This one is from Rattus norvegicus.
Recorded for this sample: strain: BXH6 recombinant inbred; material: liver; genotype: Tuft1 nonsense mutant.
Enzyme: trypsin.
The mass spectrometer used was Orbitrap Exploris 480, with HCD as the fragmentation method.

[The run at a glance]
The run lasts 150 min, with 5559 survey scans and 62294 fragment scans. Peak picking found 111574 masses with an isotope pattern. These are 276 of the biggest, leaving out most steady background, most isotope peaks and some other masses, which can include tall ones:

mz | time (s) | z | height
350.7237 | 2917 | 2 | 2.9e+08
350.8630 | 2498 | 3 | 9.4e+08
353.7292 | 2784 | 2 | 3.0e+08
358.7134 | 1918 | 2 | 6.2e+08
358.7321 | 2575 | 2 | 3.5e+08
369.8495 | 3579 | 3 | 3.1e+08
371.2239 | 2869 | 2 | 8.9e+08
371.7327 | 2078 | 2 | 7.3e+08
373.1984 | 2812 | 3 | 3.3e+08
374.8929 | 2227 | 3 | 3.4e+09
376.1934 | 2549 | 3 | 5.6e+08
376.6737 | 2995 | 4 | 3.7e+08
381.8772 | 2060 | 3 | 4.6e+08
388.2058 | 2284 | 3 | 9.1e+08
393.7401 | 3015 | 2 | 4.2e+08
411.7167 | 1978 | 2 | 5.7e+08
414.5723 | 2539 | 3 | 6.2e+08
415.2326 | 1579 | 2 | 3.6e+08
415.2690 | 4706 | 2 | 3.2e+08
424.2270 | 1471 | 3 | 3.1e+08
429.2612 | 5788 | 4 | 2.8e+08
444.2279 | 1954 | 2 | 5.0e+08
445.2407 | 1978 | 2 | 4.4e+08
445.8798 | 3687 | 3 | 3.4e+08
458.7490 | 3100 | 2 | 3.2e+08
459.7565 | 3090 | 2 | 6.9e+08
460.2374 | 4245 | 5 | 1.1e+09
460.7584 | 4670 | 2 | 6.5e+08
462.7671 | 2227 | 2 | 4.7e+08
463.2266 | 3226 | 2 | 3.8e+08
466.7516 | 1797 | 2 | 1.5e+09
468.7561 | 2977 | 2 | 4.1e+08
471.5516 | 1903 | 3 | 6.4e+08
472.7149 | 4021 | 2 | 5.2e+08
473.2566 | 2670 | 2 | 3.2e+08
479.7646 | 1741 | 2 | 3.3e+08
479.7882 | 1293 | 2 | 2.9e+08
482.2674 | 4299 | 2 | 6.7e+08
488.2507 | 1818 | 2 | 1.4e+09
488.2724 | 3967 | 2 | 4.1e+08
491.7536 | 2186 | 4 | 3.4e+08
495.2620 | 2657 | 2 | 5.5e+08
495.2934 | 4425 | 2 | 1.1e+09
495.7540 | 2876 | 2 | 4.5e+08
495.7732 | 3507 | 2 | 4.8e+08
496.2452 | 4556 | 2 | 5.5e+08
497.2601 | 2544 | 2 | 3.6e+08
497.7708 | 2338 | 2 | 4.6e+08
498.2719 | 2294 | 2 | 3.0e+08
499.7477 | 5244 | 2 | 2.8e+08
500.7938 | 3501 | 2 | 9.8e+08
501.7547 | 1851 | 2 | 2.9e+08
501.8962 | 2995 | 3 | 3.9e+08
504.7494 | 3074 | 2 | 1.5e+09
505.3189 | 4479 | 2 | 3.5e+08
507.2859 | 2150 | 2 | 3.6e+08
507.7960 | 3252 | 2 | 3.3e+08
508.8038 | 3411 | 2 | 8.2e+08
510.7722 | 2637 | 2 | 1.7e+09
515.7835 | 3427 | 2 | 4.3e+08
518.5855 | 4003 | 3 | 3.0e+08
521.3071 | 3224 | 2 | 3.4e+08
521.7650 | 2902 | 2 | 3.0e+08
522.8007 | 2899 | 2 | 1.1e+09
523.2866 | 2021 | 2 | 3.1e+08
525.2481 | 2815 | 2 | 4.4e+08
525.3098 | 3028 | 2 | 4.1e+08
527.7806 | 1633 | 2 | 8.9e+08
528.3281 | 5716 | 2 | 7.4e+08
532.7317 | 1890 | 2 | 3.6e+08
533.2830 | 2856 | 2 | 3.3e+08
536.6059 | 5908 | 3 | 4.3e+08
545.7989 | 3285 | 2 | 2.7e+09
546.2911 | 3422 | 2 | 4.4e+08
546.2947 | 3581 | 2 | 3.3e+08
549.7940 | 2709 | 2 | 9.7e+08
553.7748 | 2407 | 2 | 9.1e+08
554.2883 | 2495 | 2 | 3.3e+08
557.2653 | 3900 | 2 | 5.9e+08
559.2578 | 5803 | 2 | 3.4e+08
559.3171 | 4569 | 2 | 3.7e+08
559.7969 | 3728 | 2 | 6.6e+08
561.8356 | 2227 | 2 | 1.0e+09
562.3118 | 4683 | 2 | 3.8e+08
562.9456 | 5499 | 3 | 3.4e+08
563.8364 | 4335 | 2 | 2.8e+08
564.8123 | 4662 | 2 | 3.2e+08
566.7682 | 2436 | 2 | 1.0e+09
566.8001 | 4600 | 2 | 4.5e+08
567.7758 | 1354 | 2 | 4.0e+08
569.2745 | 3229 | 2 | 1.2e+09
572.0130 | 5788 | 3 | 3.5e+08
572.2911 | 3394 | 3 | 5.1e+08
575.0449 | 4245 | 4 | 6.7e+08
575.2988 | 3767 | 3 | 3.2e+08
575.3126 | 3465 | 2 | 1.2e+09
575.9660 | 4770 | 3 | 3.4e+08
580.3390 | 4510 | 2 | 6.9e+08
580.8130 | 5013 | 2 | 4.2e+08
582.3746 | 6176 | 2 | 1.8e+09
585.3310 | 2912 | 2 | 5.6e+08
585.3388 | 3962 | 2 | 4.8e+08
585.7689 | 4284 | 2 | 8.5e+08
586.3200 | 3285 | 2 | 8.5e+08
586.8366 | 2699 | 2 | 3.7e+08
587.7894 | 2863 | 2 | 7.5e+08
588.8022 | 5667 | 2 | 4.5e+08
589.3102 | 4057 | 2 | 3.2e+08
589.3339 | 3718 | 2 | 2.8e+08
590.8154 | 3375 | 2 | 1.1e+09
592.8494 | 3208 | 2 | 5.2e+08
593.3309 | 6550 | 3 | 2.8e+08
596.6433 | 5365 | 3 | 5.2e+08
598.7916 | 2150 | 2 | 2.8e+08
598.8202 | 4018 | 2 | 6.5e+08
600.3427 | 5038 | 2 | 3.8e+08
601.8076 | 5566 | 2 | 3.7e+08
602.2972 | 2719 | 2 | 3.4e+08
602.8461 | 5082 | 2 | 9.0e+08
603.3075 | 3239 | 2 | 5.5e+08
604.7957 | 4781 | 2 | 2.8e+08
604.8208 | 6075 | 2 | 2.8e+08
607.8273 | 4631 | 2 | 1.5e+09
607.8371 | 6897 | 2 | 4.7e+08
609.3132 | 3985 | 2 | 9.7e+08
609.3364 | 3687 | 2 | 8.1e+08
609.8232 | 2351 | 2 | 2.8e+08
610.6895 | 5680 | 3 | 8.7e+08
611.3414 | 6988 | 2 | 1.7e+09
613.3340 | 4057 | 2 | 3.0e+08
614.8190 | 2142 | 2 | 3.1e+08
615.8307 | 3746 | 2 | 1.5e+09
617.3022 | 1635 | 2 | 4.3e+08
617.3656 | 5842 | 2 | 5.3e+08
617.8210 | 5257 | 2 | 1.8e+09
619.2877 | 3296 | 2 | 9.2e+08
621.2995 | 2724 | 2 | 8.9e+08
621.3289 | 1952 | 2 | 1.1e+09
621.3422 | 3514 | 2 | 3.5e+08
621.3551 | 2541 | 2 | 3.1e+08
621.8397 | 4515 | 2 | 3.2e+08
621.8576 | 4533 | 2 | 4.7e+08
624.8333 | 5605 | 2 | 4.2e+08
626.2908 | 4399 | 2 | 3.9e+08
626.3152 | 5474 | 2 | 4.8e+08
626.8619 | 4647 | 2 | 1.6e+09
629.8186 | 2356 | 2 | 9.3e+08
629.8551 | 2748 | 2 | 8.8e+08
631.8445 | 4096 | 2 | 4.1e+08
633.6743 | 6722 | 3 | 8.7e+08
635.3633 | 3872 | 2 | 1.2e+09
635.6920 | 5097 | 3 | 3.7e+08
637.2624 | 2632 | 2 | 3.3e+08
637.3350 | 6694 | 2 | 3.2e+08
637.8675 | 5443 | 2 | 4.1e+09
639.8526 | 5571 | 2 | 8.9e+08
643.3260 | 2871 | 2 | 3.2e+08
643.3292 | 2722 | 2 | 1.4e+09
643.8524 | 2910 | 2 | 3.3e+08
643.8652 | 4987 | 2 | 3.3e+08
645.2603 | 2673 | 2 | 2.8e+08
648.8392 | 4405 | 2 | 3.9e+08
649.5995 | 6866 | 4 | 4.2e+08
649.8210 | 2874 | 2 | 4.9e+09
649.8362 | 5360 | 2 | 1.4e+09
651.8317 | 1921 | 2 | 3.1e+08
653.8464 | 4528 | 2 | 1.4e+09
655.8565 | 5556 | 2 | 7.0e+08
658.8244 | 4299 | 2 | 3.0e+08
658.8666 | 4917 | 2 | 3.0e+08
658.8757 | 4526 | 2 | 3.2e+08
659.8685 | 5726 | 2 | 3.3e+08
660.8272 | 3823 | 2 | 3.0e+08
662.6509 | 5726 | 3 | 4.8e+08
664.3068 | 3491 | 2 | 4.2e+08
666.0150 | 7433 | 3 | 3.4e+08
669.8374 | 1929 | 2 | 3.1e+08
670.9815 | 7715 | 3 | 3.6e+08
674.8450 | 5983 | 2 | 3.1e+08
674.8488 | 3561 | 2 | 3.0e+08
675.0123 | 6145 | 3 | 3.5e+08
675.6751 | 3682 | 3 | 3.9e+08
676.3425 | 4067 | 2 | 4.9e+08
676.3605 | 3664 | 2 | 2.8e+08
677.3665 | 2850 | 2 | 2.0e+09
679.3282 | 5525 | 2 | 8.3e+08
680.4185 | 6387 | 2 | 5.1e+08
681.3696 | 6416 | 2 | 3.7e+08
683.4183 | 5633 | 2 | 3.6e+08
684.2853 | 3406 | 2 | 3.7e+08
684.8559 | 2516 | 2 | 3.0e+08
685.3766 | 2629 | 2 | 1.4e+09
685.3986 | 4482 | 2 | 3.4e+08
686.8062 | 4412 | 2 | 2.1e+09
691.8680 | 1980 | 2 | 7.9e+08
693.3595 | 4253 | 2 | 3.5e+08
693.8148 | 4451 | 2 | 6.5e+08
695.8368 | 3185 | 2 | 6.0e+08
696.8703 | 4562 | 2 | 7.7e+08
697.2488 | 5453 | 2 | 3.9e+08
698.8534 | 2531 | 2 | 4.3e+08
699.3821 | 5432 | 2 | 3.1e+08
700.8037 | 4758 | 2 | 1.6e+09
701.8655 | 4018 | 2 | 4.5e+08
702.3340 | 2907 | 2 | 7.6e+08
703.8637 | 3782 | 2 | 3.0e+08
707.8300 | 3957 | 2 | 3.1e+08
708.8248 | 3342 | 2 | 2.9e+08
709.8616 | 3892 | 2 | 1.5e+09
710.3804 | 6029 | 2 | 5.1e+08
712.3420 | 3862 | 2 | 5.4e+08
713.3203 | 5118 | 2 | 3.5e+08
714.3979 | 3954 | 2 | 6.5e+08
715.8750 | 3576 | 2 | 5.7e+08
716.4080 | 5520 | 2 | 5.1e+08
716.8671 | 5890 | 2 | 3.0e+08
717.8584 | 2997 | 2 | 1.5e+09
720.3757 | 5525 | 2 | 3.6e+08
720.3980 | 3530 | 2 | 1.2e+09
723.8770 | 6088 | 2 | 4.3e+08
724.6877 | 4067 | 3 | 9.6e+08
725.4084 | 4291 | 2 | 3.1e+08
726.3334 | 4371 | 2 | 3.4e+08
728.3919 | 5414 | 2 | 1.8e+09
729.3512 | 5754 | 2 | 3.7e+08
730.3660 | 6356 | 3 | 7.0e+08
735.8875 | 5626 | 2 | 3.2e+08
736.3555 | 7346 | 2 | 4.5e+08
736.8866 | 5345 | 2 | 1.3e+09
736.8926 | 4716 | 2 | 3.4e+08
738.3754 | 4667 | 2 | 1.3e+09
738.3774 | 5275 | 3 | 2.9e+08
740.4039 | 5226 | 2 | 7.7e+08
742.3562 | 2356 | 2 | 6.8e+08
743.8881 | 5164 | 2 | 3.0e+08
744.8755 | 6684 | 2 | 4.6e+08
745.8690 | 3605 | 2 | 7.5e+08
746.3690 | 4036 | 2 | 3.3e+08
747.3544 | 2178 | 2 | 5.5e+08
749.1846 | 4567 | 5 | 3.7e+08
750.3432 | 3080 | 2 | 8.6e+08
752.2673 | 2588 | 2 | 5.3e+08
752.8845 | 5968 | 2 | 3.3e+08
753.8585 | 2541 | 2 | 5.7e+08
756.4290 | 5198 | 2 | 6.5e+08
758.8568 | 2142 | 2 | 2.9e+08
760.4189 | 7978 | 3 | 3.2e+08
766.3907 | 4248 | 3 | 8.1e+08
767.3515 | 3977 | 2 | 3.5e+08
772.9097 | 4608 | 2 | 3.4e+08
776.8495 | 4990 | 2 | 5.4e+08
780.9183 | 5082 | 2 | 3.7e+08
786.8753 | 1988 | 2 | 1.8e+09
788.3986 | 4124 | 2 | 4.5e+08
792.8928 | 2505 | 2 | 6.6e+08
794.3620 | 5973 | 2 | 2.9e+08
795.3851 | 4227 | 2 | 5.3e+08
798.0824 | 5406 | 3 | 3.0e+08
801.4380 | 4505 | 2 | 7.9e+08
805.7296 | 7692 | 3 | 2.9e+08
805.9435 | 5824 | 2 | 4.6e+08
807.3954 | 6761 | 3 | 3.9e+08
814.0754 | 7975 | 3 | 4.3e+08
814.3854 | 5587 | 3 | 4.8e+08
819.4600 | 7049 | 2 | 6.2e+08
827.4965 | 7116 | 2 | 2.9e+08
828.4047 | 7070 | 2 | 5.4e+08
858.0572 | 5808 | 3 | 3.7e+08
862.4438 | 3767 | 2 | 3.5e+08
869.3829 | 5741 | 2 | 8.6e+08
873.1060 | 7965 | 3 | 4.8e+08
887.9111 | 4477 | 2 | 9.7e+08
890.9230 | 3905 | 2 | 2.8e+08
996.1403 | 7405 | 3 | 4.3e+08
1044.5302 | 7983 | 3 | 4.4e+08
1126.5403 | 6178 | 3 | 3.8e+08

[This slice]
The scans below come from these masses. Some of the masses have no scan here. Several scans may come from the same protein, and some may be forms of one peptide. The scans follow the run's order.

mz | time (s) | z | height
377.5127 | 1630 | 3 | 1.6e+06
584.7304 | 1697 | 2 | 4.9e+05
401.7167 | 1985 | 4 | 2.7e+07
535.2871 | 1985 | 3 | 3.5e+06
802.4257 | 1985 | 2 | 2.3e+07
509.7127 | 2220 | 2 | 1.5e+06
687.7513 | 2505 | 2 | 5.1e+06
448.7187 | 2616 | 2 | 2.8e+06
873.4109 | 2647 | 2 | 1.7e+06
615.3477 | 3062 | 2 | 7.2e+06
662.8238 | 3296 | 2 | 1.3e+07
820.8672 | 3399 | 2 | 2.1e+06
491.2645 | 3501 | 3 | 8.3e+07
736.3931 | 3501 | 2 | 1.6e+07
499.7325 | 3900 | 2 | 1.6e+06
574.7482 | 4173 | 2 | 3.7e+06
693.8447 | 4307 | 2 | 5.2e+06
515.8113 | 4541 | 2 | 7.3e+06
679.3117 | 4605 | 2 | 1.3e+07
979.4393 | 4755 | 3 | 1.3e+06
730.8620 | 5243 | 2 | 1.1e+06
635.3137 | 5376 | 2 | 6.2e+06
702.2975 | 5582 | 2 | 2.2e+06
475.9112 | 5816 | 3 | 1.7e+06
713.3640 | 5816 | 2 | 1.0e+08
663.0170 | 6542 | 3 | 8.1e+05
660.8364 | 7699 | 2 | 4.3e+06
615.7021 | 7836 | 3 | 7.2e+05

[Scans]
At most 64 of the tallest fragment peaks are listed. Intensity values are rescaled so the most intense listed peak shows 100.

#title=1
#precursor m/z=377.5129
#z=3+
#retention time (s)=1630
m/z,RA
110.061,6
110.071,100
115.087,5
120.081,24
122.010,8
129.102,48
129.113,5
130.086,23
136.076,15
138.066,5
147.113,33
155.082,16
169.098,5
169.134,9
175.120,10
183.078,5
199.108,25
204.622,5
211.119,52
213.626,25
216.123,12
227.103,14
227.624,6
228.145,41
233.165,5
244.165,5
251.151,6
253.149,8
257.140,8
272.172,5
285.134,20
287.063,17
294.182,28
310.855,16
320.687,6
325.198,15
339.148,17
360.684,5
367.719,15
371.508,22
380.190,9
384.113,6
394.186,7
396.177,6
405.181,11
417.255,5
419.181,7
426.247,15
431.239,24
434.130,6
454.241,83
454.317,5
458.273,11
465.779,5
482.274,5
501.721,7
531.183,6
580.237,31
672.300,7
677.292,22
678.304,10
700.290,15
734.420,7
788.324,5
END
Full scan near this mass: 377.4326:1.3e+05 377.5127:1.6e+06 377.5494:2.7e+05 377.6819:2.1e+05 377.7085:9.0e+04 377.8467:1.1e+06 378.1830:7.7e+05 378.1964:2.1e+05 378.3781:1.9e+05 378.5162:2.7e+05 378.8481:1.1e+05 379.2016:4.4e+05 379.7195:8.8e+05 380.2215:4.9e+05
Best hit: ARPEPC(+45.99)HFK
How sure: almost certain
Fragment assignments:
110.071	imm(H)
120.081	imm(F)
129.102	y1-H2O
129.113	imm(R)
130.086	y1-NH3
147.113	y1
199.108	internal-PE-CO
211.119	b2-NH3
216.123	y3++
227.103	internal-PE
227.624	b4++
228.145	b2
257.140	internal-HF-CO
285.134	internal-HF
287.063	internal-C(+45.99)H
294.182	y2
325.198	b3
339.148	y5++
371.508	parent-H2O+++
384.113	internal-PC(+45.99)H
419.181	b7++
426.247	a4
431.239	y3
434.130	internal-C(+45.99)HF
454.241	b4
531.183	internal-PC(+45.99)HF
580.237	y4
672.300	a6
677.292	y5
700.290	b6
788.324	y6-H2O

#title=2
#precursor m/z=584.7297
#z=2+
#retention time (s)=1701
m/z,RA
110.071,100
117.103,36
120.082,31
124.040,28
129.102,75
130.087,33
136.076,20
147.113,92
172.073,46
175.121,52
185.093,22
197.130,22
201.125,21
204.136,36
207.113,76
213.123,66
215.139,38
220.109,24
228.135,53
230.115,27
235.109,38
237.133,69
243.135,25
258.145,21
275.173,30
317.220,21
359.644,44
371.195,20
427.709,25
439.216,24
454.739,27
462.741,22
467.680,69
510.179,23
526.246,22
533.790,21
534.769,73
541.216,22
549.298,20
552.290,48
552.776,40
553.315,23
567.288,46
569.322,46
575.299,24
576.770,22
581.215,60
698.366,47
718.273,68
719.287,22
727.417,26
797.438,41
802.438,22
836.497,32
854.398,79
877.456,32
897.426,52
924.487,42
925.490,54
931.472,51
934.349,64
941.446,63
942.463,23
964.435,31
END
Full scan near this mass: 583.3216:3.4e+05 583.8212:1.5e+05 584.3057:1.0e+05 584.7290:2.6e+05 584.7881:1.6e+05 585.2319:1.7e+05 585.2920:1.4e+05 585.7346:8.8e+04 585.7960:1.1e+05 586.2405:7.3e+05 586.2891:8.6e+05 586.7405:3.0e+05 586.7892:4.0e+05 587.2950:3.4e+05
Best hit: SFSEHAEC(+45.99)GR
How sure: almost certain
Fragment assignments:
110.071	imm(H)
120.082	imm(F)
175.121	y1
207.113	a2
235.109	b2
359.644	y6++
467.680	y8++
510.179	y4
541.216	y9++
581.215	y5
718.273	y6
934.349	y8

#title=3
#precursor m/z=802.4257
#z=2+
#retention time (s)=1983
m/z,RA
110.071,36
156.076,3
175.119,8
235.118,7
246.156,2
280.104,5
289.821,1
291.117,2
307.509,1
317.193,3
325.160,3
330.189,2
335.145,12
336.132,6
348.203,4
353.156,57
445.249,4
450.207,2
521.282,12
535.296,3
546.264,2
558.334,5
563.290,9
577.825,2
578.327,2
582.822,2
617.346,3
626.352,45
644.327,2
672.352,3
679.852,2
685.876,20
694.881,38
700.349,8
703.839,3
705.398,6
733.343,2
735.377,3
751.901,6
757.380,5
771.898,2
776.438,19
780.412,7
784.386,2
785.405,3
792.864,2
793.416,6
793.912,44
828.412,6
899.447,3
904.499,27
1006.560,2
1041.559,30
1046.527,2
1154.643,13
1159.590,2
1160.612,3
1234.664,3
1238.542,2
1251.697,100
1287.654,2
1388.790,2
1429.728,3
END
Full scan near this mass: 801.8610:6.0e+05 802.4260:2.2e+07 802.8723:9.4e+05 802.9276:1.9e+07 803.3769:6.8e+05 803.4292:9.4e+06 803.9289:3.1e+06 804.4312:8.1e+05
Best hit: TNHPLHQAFLQAAR
How sure: almost certain
Fragment assignments:
110.071	imm(H)
175.119	y1
235.118	internal-HP
246.156	y2
317.193	y3
325.160	a3
335.145	b3-H2O
336.132	b3-NH3
348.203	internal-HPL
353.156	b3
445.249	y4
450.207	b4
521.282	y9++
535.296	a5
546.264	b5-NH3
558.334	y5
563.290	b5
577.825	y10++
578.327	y10++ 13C
626.352	y11++
644.327	b11++
672.352	a6
679.852	b12++
694.881	y12++
700.349	b6
705.398	y6
751.901	y13++
776.438	y7
793.416	parent-H2O++
793.912	parent-NH3++
828.412	b7
899.447	b8
904.499	y8
1041.559	y9
1046.527	b9
1154.643	y10
1159.590	b10
1234.664	y11-NH3
1251.697	y11
1287.654	b11
1429.728	b13

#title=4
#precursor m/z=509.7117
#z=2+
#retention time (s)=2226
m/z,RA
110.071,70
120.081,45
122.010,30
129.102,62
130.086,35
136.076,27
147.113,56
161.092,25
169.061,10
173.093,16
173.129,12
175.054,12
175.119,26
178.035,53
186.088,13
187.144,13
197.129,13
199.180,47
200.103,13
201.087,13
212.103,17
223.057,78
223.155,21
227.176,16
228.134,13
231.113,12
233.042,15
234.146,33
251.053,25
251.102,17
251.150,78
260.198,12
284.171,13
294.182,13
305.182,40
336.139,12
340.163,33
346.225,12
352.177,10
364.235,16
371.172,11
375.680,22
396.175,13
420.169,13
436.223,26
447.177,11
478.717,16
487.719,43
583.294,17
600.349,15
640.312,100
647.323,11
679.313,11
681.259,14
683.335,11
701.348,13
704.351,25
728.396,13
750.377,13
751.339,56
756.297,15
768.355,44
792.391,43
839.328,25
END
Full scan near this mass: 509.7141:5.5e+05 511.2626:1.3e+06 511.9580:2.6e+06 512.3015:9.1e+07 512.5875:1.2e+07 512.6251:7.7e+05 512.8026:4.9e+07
Best hit: C(+45.99)TQGFMASK
How sure: almost certain
Fragment assignments:
120.081	imm(F)
122.010	a1
129.102	y1-H2O
130.086	y1-NH3
147.113	y1
223.057	a2
233.042	b2-H2O
234.146	y2
251.053	b2
305.182	y3
336.139	internal-GFM
375.680	y7-H2O++
436.223	y4
583.294	y5
640.312	y6
751.339	y7-NH3

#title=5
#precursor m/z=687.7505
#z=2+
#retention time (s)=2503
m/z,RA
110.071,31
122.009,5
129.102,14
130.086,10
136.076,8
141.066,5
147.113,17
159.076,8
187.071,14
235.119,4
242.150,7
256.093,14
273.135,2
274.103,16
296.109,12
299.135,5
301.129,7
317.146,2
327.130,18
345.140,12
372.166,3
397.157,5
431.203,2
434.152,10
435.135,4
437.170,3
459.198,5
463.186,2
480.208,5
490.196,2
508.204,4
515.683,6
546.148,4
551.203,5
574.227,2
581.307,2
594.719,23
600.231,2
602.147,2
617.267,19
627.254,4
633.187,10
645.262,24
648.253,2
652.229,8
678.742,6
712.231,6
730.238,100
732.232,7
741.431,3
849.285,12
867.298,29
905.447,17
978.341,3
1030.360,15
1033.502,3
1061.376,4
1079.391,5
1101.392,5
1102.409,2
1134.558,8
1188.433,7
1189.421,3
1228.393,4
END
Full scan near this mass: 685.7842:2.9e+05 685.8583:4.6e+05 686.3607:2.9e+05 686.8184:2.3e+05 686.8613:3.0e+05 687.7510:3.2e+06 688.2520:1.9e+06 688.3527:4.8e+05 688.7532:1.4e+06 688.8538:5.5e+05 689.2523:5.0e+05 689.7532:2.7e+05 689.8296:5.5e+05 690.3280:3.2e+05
Best hit: ADSAYHPSC(+45.99)TC(+45.99)K
How sure: almost certain
Fragment assignments:
110.071	imm(H)
129.102	y1-H2O
130.086	y1-NH3
136.076	imm(Y)
147.113	y1
159.076	a2
187.071	b2
235.119	internal-HP
256.093	b3-H2O
273.135	internal-YH-CO
274.103	b3
296.109	y2
301.129	internal-YH
317.146	a4
327.130	b4-H2O
345.140	b4
372.166	internal-AYH
397.157	y3
434.152	y7++
435.135	internal-PSC(+45.99)T
437.170	internal-DSAY
459.198	internal-SAYH
480.208	a5
490.196	b5-H2O
508.204	b5
515.683	y8++
551.203	y9++
594.719	y10++
617.267	a6
627.254	b6-H2O
633.187	y5
645.262	b6
652.229	y11++
678.742	parent-H2O++
712.231	y6-H2O
730.238	y6
849.285	y7-H2O
867.298	y7
978.341	b9
1030.360	y8
1061.376	b10-H2O
1079.391	b10
1101.392	y9
1188.433	y10
1228.393	b11

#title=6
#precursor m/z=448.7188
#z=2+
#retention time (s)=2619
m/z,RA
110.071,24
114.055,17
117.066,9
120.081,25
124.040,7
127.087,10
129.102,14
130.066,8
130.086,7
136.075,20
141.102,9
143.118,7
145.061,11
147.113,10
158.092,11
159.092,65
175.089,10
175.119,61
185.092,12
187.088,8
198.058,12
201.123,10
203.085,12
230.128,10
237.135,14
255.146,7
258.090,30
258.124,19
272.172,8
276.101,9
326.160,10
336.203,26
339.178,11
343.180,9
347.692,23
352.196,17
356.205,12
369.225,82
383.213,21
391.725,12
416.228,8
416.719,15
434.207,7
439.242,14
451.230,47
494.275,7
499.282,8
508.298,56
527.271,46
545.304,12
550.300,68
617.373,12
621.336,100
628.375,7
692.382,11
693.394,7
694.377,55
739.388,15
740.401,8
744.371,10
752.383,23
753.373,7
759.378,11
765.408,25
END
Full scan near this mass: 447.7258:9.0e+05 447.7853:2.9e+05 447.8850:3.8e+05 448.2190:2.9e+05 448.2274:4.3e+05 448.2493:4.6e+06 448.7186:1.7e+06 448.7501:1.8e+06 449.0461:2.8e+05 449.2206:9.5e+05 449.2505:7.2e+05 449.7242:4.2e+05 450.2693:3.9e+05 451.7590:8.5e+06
Best hit: GSMAVFER
How sure: almost certain
Fragment assignments:
117.066	a2
120.081	imm(F)
145.061	b2
158.092	y1-NH3
175.119	y1
258.090	b3-H2O
276.101	b3
434.207	y3-NH3
451.230	y3
550.300	y4
621.336	y5
752.383	y6

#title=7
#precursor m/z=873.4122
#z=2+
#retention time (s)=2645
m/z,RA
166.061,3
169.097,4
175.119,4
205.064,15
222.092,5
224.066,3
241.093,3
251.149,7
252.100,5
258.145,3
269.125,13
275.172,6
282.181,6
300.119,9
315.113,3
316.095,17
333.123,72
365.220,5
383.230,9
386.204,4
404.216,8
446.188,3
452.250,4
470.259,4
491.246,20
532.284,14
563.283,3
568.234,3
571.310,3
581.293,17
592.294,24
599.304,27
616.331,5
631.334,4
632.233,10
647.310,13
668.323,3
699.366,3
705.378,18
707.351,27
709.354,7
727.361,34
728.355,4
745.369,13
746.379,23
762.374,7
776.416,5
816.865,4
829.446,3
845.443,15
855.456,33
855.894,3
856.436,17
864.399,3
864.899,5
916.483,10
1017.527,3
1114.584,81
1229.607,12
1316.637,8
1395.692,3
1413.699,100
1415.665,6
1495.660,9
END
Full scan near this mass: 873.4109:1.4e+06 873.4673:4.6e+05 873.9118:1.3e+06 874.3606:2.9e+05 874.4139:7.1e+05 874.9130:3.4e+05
Best hit: M(+15.99)GQPSDPTAVVDQQTR
How sure: almost certain
Fragment assignments:
175.119	y1
205.064	b2
269.125	b3-CH4SO
300.119	internal-PSD
315.113	b3-H2O
316.095	b3-NH3
333.123	b3
532.284	y4
568.234	b6-CH4SO
632.233	b6
647.310	y5
707.351	y13++
746.379	y6
762.374	y14-H2O++
845.443	y7
864.399	parent-H2O++
864.899	parent-NH3++
916.483	y8
1017.527	y9
1114.584	y10
1229.607	y11
1316.637	y12
1395.692	y13-H2O
1413.699	y13

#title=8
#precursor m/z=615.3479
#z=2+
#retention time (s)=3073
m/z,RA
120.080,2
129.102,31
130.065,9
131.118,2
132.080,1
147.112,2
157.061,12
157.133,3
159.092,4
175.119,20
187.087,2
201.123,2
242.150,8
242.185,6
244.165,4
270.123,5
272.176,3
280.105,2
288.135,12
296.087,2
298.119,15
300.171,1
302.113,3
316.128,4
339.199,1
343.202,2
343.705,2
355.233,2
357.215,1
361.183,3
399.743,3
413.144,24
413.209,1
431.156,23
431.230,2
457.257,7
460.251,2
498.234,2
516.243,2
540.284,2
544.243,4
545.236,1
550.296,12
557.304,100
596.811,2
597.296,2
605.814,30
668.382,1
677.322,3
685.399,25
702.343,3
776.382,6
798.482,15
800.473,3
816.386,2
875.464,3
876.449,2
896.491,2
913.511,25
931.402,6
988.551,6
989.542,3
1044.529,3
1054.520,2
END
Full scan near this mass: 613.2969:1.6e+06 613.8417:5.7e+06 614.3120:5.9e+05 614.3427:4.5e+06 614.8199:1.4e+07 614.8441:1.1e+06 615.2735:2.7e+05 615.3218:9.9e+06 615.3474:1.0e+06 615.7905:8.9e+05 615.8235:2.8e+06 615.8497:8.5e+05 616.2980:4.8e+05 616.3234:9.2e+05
Best hit: LQLVVESSAQR
How sure: more likely than not
Fragment assignments:
175.119	y1
242.150	b2
355.233	b3
550.296	y10-NH3++
677.322	y6
776.382	y7
875.464	y8
988.551	y9
Likely co-fragmented peptide: EWDLKPVADR [z=2] - b2 316.128, y3 361.183, b3 431.156, y4 460.251, b4 544.243, y5 557.304, y6 685.399, y7 798.482, y8 913.511, b9 1054.520

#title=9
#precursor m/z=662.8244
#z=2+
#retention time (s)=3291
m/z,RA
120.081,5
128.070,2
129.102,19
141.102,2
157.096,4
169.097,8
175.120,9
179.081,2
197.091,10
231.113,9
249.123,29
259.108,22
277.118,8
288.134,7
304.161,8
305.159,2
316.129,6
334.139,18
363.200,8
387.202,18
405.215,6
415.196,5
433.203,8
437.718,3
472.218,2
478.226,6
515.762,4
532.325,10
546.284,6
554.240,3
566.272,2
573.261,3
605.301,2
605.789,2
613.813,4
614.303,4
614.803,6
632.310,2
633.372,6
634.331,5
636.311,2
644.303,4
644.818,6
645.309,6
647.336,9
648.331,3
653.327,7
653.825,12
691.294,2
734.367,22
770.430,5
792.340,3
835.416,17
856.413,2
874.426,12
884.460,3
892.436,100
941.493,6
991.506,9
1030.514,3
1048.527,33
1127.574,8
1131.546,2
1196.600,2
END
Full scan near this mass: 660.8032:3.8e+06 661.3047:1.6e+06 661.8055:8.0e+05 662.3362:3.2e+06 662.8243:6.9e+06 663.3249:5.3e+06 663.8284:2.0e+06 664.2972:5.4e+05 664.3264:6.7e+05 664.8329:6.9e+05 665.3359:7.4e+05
Best hit: EFGVGTSTIEER
How sure: almost certain
Fragment assignments:
120.081	imm(F)
129.102	internal-GV-CO
157.096	internal-GV
175.120	y1
249.123	a2
259.108	b2-H2O
277.118	b2
304.161	y2
316.129	b3-H2O
334.139	b3
405.215	a4
415.196	b4-H2O
433.203	b4
437.718	y8-H2O++
472.218	b5-H2O
515.762	y10-H2O++
546.284	y4
573.261	b6-H2O
647.336	y5
734.367	y6
835.416	y7
874.426	b9-H2O
892.436	b9
991.506	y9
1030.514	y10-H2O
1048.527	y10

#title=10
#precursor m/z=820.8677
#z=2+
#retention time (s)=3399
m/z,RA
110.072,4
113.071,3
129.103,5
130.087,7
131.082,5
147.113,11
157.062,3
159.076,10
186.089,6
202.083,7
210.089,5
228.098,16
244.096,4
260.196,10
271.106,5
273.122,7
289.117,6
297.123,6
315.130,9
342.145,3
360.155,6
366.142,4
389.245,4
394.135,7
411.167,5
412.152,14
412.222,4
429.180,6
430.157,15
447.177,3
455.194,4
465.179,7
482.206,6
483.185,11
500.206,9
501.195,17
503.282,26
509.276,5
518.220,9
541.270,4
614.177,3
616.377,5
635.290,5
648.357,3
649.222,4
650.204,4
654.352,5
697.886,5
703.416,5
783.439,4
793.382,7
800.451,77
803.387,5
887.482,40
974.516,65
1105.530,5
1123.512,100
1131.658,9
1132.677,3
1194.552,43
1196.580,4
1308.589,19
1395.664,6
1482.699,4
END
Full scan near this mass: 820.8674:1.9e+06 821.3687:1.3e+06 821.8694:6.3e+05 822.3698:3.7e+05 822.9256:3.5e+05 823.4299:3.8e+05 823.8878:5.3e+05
Best hit: GTSSNAC(+45.99)SSPSINELK
How sure: almost certain
Fragment assignments:
129.103	y1-H2O
130.087	y1-NH3
131.082	a2
147.113	y1
159.076	b2
186.089	internal-NA
202.083	internal-SN
228.098	b3-H2O
260.196	y2
289.117	internal-SSN
315.130	b4-H2O
412.222	internal-PSIN
430.157	b5-NH3
500.206	b6-H2O
501.195	b6-NH3
503.282	y4
518.220	b6
800.451	y7
887.482	y8
974.516	y9
1123.512	y10
1194.552	y11
1308.589	y12

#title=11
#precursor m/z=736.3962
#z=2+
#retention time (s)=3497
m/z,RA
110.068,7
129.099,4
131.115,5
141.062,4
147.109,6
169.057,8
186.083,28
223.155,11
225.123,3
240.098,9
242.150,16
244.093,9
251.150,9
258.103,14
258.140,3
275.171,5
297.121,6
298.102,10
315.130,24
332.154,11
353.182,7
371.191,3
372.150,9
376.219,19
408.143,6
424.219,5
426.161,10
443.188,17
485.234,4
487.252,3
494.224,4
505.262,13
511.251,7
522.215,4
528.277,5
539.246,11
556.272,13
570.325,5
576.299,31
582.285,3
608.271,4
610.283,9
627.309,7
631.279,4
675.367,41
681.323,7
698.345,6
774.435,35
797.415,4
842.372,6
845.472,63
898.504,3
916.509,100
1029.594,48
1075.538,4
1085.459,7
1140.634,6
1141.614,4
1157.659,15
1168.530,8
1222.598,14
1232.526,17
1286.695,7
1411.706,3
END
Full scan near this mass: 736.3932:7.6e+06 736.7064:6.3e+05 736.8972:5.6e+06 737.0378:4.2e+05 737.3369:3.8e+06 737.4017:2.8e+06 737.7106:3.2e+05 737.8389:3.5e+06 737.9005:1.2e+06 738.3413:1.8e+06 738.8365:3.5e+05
Best hit: ANEQLAAVVAETQK
How sure: almost certain
Fragment assignments:
242.150	internal-QL
244.093	internal-NE
275.171	y2
297.121	b3-H2O
298.102	b3-NH3
315.130	b3
353.182	internal-EQL-H2O
371.191	internal-EQL
372.150	internal-NEQ
376.219	y3
426.161	b4-NH3
443.188	b4
485.234	internal-NEQL
487.252	y4-H2O
505.262	y4
528.277	a5
539.246	b5-NH3
556.272	b5
570.325	y11-H2O++
576.299	y5
610.283	b6-NH3
627.309	b6
675.367	y6
681.323	b7-NH3
698.345	b7
774.435	y7
797.415	b8
845.472	y8
898.504	y9-H2O
916.509	y9
1029.594	y10
1140.634	y11-NH3
1157.659	y11
1286.695	y12

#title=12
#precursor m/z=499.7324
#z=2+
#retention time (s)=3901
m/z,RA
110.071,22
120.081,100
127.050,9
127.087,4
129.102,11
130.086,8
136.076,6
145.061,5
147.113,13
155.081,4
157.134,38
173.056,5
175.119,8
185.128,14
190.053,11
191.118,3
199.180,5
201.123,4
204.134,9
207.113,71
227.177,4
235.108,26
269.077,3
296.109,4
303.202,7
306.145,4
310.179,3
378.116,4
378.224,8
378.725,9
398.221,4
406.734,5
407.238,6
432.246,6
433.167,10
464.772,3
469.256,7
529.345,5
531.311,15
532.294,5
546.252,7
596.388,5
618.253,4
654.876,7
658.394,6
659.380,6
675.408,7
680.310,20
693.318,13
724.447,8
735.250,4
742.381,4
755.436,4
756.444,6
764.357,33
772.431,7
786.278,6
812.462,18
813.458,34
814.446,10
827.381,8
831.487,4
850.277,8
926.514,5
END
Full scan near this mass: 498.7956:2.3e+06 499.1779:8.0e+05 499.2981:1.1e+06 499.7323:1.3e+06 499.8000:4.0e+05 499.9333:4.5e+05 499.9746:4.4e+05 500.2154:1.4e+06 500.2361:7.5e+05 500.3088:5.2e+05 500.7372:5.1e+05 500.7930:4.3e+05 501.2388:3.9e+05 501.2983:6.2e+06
Best hit: SFAFLHC(+45.99)K
How sure: almost certain
Fragment assignments:
110.071	imm(H)
120.081	imm(F)
129.102	y1-H2O
130.086	y1-NH3
147.113	y1
207.113	a2
235.108	b2
296.109	y2
306.145	b3
398.221	internal-FLH
433.167	y3
469.256	internal-AFLH
546.252	y4
693.318	y5
764.357	y6
Likely co-fragmented peptide: GDFC(+45.99)VEVGK [z=2] - b2 173.056, y2 204.134, y3 303.202, y4 432.246, y5 531.311, y6 680.310, y7 827.381

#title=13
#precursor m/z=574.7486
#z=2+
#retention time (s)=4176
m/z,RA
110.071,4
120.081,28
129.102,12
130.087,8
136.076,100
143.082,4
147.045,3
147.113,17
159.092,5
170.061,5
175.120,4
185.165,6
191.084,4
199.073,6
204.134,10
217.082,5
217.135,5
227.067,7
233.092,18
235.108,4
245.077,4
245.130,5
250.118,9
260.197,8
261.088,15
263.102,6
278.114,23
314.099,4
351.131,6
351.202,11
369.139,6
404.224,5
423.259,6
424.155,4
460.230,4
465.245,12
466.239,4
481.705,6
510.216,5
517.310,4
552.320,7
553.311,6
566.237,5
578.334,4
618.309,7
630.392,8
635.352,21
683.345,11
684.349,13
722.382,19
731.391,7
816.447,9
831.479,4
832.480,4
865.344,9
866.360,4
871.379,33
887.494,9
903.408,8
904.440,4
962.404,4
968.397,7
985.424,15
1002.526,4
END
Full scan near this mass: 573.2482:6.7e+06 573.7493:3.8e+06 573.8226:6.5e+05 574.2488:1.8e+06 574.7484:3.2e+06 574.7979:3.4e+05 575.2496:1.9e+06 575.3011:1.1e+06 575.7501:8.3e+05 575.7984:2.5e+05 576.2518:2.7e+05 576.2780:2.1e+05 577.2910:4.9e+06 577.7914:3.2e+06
Best hit: YNC(+45.99)SGLNFGK
How sure: almost certain
Fragment assignments:
120.081	imm(F)
129.102	y1-H2O
130.087	y1-NH3
136.076	imm(Y)
147.113	y1
204.134	y2
250.118	a2
261.088	b2-NH3
278.114	b2
351.202	y3
465.245	y4
566.237	parent-NH3++
578.334	y5
635.352	y6
722.382	y7
871.379	y8
968.397	y9-NH3
985.424	y9

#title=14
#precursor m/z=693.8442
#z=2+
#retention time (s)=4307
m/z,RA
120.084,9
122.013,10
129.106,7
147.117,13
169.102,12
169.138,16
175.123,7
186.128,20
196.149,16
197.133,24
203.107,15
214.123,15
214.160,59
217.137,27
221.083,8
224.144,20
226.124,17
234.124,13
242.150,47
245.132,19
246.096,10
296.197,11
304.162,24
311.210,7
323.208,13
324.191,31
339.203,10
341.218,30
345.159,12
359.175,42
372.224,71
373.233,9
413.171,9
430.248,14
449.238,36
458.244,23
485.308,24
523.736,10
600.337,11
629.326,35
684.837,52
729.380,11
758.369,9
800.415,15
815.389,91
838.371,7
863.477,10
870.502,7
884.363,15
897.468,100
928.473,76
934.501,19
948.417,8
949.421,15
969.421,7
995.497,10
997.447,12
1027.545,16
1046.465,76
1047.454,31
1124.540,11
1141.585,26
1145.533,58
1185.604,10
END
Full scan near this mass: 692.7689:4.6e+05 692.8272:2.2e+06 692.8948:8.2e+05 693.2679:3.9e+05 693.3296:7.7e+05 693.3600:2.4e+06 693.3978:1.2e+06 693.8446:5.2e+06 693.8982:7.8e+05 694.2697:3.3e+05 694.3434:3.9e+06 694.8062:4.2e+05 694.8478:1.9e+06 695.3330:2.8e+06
Best hit: QLVC(+45.99)PAEDLPQK
How sure: almost certain
Fragment assignments:
242.150	b2
323.208	b3-H2O
324.191	b3-NH3
339.203	internal-LPQ
341.218	b3
372.224	y3
449.238	y8++
485.308	y4
523.736	y9++
600.337	y5
684.837	parent-H2O++
729.380	y6
800.415	y7
884.363	b8-H2O
897.468	y8
997.447	b9-H2O
1046.465	y9
1145.533	y10
Likely co-fragmented peptide: IMNVIGEPIDER [z=2] - b2 245.132, y2 304.162, b3 359.175, b4 458.244, y5 629.326, y6 758.369, y7 815.389, y8 928.473, y9 1027.545, y10 1141.585

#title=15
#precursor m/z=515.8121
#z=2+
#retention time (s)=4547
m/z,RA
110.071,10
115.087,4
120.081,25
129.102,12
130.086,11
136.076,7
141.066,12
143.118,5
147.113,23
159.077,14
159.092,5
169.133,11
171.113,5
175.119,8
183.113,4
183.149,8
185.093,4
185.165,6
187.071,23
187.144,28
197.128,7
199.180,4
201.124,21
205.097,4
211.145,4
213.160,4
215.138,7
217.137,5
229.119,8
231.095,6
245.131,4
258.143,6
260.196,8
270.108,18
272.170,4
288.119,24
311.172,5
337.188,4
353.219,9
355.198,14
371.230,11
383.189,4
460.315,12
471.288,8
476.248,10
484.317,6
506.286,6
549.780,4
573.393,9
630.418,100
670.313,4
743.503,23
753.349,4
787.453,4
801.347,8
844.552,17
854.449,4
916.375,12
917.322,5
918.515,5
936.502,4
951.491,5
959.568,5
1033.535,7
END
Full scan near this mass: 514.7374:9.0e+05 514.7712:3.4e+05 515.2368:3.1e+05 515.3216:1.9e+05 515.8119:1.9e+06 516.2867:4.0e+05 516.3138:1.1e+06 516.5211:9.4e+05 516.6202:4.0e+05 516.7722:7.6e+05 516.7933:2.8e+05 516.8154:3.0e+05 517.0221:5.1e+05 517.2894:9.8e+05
Best hit: ADTIRTLIK
How sure: more likely than not
Fragment assignments:
129.102	y1-H2O
130.086	y1-NH3
147.113	y1
159.077	a2
187.071	b2
187.144	internal-TI-CO
197.128	internal-TI-H2O
215.138	internal-TI
260.196	y2
270.108	b3-H2O
288.119	b3
383.189	b4-H2O
471.288	y8-H2O++
630.418	y5
743.503	y6
844.552	y7

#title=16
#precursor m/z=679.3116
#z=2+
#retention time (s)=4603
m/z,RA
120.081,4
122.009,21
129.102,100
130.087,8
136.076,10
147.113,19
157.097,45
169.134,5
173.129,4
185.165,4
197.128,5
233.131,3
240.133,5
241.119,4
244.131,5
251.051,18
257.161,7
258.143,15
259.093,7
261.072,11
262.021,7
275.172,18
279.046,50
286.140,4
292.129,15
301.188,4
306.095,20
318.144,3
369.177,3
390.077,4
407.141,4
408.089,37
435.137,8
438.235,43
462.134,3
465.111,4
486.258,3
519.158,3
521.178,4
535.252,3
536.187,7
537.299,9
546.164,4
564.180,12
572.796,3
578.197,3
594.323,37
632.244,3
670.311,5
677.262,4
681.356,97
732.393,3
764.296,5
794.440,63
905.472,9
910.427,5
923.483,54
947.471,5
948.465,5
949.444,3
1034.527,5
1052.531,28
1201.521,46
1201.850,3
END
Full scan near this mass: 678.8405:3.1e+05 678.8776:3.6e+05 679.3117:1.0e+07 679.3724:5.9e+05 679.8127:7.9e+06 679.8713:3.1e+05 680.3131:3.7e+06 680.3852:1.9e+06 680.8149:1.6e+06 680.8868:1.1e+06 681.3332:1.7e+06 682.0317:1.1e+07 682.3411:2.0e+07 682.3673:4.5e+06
Best hit: GVC(+45.99)EEISGVYQK
How sure: almost certain
Fragment assignments:
129.102	a2
130.087	y1-NH3
136.076	imm(Y)
147.113	y1
157.097	b2
244.131	internal-SGV
251.051	internal-C(+45.99)E-CO
257.161	y2-H2O
258.143	y2-NH3
259.093	internal-EE
275.172	y2
279.046	internal-C(+45.99)E
292.129	internal-YQ
306.095	b3
390.077	internal-C(+45.99)EE-H2O
407.141	a4
408.089	internal-C(+45.99)EE
435.137	b4
438.235	y3
536.187	a5
537.299	y4
546.164	b5-H2O
564.180	b5
594.323	y5
670.311	parent-H2O++
677.262	b6
681.356	y6
764.296	b7
794.440	y7
905.472	y8-H2O
923.483	y8
1052.531	y9
1201.521	y10

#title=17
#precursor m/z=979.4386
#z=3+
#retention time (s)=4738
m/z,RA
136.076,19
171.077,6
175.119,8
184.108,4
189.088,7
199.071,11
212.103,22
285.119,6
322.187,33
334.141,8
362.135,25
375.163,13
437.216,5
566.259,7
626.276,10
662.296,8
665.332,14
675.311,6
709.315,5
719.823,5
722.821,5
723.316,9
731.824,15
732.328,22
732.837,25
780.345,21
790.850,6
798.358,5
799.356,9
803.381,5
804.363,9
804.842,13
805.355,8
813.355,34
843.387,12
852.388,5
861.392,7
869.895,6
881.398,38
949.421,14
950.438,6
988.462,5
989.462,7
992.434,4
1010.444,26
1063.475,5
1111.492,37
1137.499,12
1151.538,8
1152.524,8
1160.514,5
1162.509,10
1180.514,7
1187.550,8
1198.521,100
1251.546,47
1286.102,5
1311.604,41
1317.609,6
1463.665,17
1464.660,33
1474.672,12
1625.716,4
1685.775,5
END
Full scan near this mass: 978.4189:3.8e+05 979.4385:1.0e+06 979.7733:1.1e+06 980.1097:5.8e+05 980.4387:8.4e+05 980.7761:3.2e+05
Best hit: STNPQDHPM(+15.99)INPNYLSTETDVEDFR
How sure: almost certain
Fragment assignments:
136.076	imm(Y)
171.077	b2-H2O
175.119	y1
184.108	internal-NP-CO
189.088	b2
212.103	internal-NP
285.119	b3-H2O
322.187	y2
437.216	y3
566.259	y4
626.276	b11++
665.332	y5
722.821	b13-H2O++
723.316	b13-NH3++
731.824	b13++
732.328	b13++ 13C
780.345	y6
804.842	b14-NH3++
813.355	b14++
843.387	y14++
861.392	b15-NH3++
869.895	b15++
881.398	y7
992.434	y8-H2O
1010.444	y8
1111.492	y9
1137.499	b10
1180.514	y10-H2O
1187.550	b11-CH4SO
1198.521	y10
1251.546	b11
1311.604	y11
1317.609	y22++
1474.672	y12
1625.716	b14
1685.775	y14

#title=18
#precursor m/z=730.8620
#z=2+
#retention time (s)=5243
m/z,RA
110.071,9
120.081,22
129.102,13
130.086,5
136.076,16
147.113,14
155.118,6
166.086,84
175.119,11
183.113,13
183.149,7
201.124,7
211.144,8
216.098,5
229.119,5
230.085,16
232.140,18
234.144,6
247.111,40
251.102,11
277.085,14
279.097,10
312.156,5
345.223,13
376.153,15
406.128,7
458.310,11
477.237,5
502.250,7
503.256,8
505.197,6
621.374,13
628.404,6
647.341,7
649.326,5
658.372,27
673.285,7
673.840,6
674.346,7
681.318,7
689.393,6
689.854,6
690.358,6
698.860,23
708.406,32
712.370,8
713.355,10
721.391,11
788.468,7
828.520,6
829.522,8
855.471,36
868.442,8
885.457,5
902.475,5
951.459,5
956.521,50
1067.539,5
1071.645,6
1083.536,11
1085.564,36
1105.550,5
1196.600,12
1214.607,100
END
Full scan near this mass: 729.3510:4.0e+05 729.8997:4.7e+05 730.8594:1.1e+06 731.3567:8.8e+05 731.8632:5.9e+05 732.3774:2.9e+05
Best hit: VM(+15.99)EETFSYLLGR
How sure: almost certain
Fragment assignments:
120.081	imm(F)
136.076	imm(Y)
175.119	y1
183.113	b2-CH4SO
232.140	y2
247.111	b2
251.102	internal-SY
277.085	internal-M(+15.99)E
312.156	b3-CH4SO
345.223	y3
376.153	b3
406.128	internal-M(+15.99)EE
458.310	y4
505.197	b4
621.374	y5
649.326	y11-CH4SO++
681.318	y11++
698.860	parent-CH4SO++
708.406	y6
855.471	y7
956.521	y8
1085.564	y9
1196.600	y10-H2O
1214.607	y10

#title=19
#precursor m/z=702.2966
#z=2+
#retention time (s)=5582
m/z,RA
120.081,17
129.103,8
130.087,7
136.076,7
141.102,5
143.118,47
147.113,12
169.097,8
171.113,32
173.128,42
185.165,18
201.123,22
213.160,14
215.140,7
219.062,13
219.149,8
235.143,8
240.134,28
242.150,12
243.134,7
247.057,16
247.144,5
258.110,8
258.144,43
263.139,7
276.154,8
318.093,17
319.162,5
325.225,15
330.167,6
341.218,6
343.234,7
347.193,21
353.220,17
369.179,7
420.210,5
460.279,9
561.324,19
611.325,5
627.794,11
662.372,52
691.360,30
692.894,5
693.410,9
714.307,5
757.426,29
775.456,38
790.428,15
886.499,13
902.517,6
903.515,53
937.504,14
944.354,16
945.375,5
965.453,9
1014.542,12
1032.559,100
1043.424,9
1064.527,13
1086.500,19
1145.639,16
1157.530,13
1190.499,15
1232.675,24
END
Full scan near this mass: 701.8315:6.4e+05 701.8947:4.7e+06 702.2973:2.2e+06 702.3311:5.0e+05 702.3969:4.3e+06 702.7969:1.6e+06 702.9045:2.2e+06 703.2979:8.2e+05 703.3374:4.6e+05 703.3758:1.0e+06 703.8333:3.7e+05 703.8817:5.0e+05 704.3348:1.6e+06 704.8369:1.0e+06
Best hit: C(+45.99)PAC(+45.99)FVGTITGDK
How sure: almost certain
Fragment assignments:
120.081	imm(F)
129.103	y1-H2O
130.087	y1-NH3
147.113	y1
219.062	a2
247.057	b2
318.093	b3
319.162	y3
420.210	y4
627.794	y12++
691.360	y7
790.428	y8
937.504	y9
1086.500	y10
1157.530	y11

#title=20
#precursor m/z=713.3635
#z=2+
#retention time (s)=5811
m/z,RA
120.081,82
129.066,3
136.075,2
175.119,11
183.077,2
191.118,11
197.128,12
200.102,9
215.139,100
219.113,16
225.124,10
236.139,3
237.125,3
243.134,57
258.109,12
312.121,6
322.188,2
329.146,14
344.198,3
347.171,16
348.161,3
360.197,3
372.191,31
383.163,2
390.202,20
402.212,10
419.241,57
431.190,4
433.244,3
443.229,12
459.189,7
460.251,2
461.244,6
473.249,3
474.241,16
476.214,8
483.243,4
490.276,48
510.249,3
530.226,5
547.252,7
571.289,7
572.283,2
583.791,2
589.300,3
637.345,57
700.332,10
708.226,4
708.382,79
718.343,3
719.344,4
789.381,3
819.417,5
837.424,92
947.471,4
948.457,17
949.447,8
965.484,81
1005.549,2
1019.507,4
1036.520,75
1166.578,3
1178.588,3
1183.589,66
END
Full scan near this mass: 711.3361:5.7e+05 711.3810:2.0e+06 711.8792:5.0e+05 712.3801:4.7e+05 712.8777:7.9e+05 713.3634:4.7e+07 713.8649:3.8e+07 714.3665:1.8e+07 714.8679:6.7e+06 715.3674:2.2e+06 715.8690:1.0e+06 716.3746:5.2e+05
Best hit: EIFAQEAFAPFR
How sure: almost certain
Fragment assignments:
120.081	imm(F)
175.119	y1
191.118	internal-FA-CO
200.102	internal-AQ
215.139	a2
219.113	internal-FA
225.124	b2-H2O
243.134	b2
258.109	internal-QE
322.188	y2
329.146	internal-AQE
347.171	internal-FAQ
372.191	b3-H2O
390.202	b3
402.212	y3-NH3
419.241	y3
433.244	a4
443.229	b4-H2O
461.244	b4
473.249	y4-NH3
474.241	y8-H2O++
476.214	internal-FAQE
483.243	y8++
490.276	y4
510.249	y9-NH3++
571.289	b5-H2O
583.791	y10-NH3++
589.300	b5
637.345	y5
700.332	b6-H2O
708.382	y6
718.343	b6
789.381	b7
819.417	y7-H2O
837.424	y7
947.471	y8-H2O
948.457	y8-NH3
965.484	y8
1036.520	y9
1183.589	y10

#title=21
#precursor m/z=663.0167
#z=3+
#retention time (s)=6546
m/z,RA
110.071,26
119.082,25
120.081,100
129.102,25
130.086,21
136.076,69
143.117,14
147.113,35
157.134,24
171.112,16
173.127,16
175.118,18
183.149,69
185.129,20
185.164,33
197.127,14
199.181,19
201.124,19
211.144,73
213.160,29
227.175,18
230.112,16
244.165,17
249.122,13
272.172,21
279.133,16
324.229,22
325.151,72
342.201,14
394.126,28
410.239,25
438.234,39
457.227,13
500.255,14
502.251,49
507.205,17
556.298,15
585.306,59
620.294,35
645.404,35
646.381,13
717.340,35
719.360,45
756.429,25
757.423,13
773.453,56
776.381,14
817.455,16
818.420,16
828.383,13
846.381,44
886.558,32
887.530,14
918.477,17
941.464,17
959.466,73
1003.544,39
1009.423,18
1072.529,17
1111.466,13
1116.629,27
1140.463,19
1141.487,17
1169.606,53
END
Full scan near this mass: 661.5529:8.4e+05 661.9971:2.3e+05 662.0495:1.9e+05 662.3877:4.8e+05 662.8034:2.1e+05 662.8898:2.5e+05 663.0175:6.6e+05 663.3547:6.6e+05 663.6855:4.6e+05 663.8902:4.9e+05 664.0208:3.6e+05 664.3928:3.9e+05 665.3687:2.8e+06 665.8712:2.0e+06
Best hit: YDDILVVPIIENTPEEK
How sure: almost certain
Fragment assignments:
129.102	y1-H2O
130.086	y1-NH3
136.076	imm(Y)
147.113	y1
324.229	internal-PII
342.201	internal-DIL
394.126	b3
457.227	internal-DDIL
502.251	y4
507.205	b4
585.306	y10++
620.294	b5
717.340	y6
719.360	b6
818.420	b7
828.383	y7-H2O
846.381	y7
941.464	y8-H2O
959.466	y8
1169.606	y10

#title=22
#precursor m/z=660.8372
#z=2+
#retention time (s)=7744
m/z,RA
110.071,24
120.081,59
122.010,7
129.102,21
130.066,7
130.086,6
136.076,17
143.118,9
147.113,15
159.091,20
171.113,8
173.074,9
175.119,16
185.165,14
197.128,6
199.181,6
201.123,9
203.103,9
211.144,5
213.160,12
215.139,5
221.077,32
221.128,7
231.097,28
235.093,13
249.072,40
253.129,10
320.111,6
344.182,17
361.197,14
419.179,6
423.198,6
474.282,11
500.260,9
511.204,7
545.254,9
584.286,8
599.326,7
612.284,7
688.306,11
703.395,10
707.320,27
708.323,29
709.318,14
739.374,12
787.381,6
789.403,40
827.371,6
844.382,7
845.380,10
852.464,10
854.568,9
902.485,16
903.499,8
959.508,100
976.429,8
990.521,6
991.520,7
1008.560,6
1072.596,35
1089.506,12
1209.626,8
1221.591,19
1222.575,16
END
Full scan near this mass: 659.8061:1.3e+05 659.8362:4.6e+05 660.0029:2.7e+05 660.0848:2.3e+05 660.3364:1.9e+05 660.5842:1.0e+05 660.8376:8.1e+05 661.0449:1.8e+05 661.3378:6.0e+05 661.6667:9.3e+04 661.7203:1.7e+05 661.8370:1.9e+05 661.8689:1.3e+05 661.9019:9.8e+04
Best hit: VC(+45.99)IGLEWLWR
How sure: almost certain
Fragment assignments:
159.091	imm(W)
175.119	y1
221.077	a2
249.072	b2
320.111	internal-C(+45.99)IG
361.197	y2
419.179	b4
474.282	y3
789.403	y5
902.485	y6
959.508	y7
1072.596	y8
1221.591	y9

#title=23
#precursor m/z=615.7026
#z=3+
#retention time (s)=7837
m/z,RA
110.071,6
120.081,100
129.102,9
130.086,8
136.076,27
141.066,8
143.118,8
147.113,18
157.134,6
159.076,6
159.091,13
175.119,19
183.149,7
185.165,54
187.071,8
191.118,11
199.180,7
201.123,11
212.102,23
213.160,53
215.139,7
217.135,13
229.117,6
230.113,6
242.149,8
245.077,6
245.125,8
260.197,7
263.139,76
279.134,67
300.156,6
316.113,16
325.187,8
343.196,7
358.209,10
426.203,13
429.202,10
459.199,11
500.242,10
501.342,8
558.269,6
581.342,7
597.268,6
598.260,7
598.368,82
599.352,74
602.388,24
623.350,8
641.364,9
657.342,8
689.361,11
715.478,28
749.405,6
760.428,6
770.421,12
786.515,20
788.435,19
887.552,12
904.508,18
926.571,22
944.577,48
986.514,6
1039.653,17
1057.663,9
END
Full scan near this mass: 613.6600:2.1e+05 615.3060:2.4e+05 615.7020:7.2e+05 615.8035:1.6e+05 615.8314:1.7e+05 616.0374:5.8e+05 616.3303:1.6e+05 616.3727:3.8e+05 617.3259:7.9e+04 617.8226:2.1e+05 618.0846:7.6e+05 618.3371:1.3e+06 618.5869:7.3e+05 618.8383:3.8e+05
Best hit: VLVGGGTGFIGTALTQLLK
How sure: almost certain
Fragment assignments:
120.081	imm(F)
129.102	y1-H2O
130.086	y1-NH3
141.066	internal-GT-H2O
147.113	y1
159.076	internal-GT
185.165	a2
212.102	internal-TQ-H2O
213.160	b2
215.139	internal-LT
230.113	internal-TQ
242.149	internal-QL
260.197	y2
325.187	internal-LTQ-H2O
343.196	internal-LTQ
501.342	y4
602.388	y5
623.350	b8-H2O
641.364	b8
715.478	y6
770.421	b9-H2O
786.515	y7
788.435	b9
887.552	y8
926.571	y9-H2O
944.577	y9
1039.653	y10-H2O
1057.663	y10

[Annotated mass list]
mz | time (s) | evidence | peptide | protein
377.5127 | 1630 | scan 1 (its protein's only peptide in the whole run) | ARPEPC(+45.99)HFK | Klkb1 (rests on one peptide)
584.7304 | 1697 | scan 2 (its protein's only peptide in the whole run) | SFSEHAEC(+45.99)GR | Ntan1 (rests on one peptide)
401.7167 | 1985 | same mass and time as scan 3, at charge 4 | TNHPLHQAFLQAAR | Chdh
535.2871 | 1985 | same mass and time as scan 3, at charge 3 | TNHPLHQAFLQAAR | Chdh
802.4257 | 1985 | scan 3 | TNHPLHQAFLQAAR | Chdh
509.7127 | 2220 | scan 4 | C(+45.99)TQGFMASK | Vtn
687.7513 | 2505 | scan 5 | ADSAYHPSC(+45.99)TC(+45.99)K | Chdh
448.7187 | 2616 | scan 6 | GSMAVFER | Cyp2t1
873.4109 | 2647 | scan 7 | M(+15.99)GQPSDPTAVVDQQTR | Chdh
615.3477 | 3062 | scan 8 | LQLVVESSAQR (uncertain) | Ccdc22, if the peptide is right
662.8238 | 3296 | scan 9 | EFGVGTSTIEER | Cyp2t1
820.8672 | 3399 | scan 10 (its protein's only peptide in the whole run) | GTSSNAC(+45.99)SSPSINELK | Cd38 (rests on one peptide)
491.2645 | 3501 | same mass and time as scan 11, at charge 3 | ANEQLAAVVAETQK | Arg1
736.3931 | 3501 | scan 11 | ANEQLAAVVAETQK | Arg1
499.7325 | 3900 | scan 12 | SFAFLHC(+45.99)K | Supt5h
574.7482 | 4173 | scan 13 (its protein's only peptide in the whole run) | YNC(+45.99)SGLNFGK | Tmx2 (rests on one peptide)
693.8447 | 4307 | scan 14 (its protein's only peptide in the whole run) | QLVC(+45.99)PAEDLPQK | Slc6a13 (rests on one peptide)
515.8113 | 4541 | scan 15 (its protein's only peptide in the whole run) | ADTIRTLIK (uncertain) | Gins2, if the peptide is right (rests on one peptide)
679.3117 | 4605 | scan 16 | GVC(+45.99)EEISGVYQK | Ambp
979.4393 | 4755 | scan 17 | STNPQDHPM(+15.99)INPNYLSTETDVEDFR | Chdh
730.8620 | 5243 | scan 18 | VM(+15.99)EETFSYLLGR | Arg1
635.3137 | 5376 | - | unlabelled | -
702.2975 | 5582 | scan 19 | C(+45.99)PAC(+45.99)FVGTITGDK | Pfas
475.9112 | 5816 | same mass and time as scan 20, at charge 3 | EIFAQEAFAPFR | Chdh
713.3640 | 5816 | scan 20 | EIFAQEAFAPFR | Chdh
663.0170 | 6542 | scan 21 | YDDILVVPIIENTPEEK | Apip
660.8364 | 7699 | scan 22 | VC(+45.99)IGLEWLWR | Chdh
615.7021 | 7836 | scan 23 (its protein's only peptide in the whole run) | VLVGGGTGFIGTALTQLLK | Similar to HCDI protein (Predicted), isoform CRA_c (A6KH62) (rests on one peptide)

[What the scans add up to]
- Scans 3, 5, 7, 17, 20 and 22: 6 peptides of Choline dehydrogenase, mitochondrial (Chdh, Q6UPE0). These scans cover residues 199-212, 367-376, 444-468, 476-487 and 511-538 of its 599 residues.
- Scans 6 and 9: 2 peptides of unspecific monooxygenase (Cyp2t1, E9PSZ7). These scans cover residues 113-120 and 148-159 of its 505 residues.
- Scans 11 and 18: 2 peptides of Arginase-1 (Arg1, P07824). These scans cover residues 76-89 and 211-222 of its 323 residues.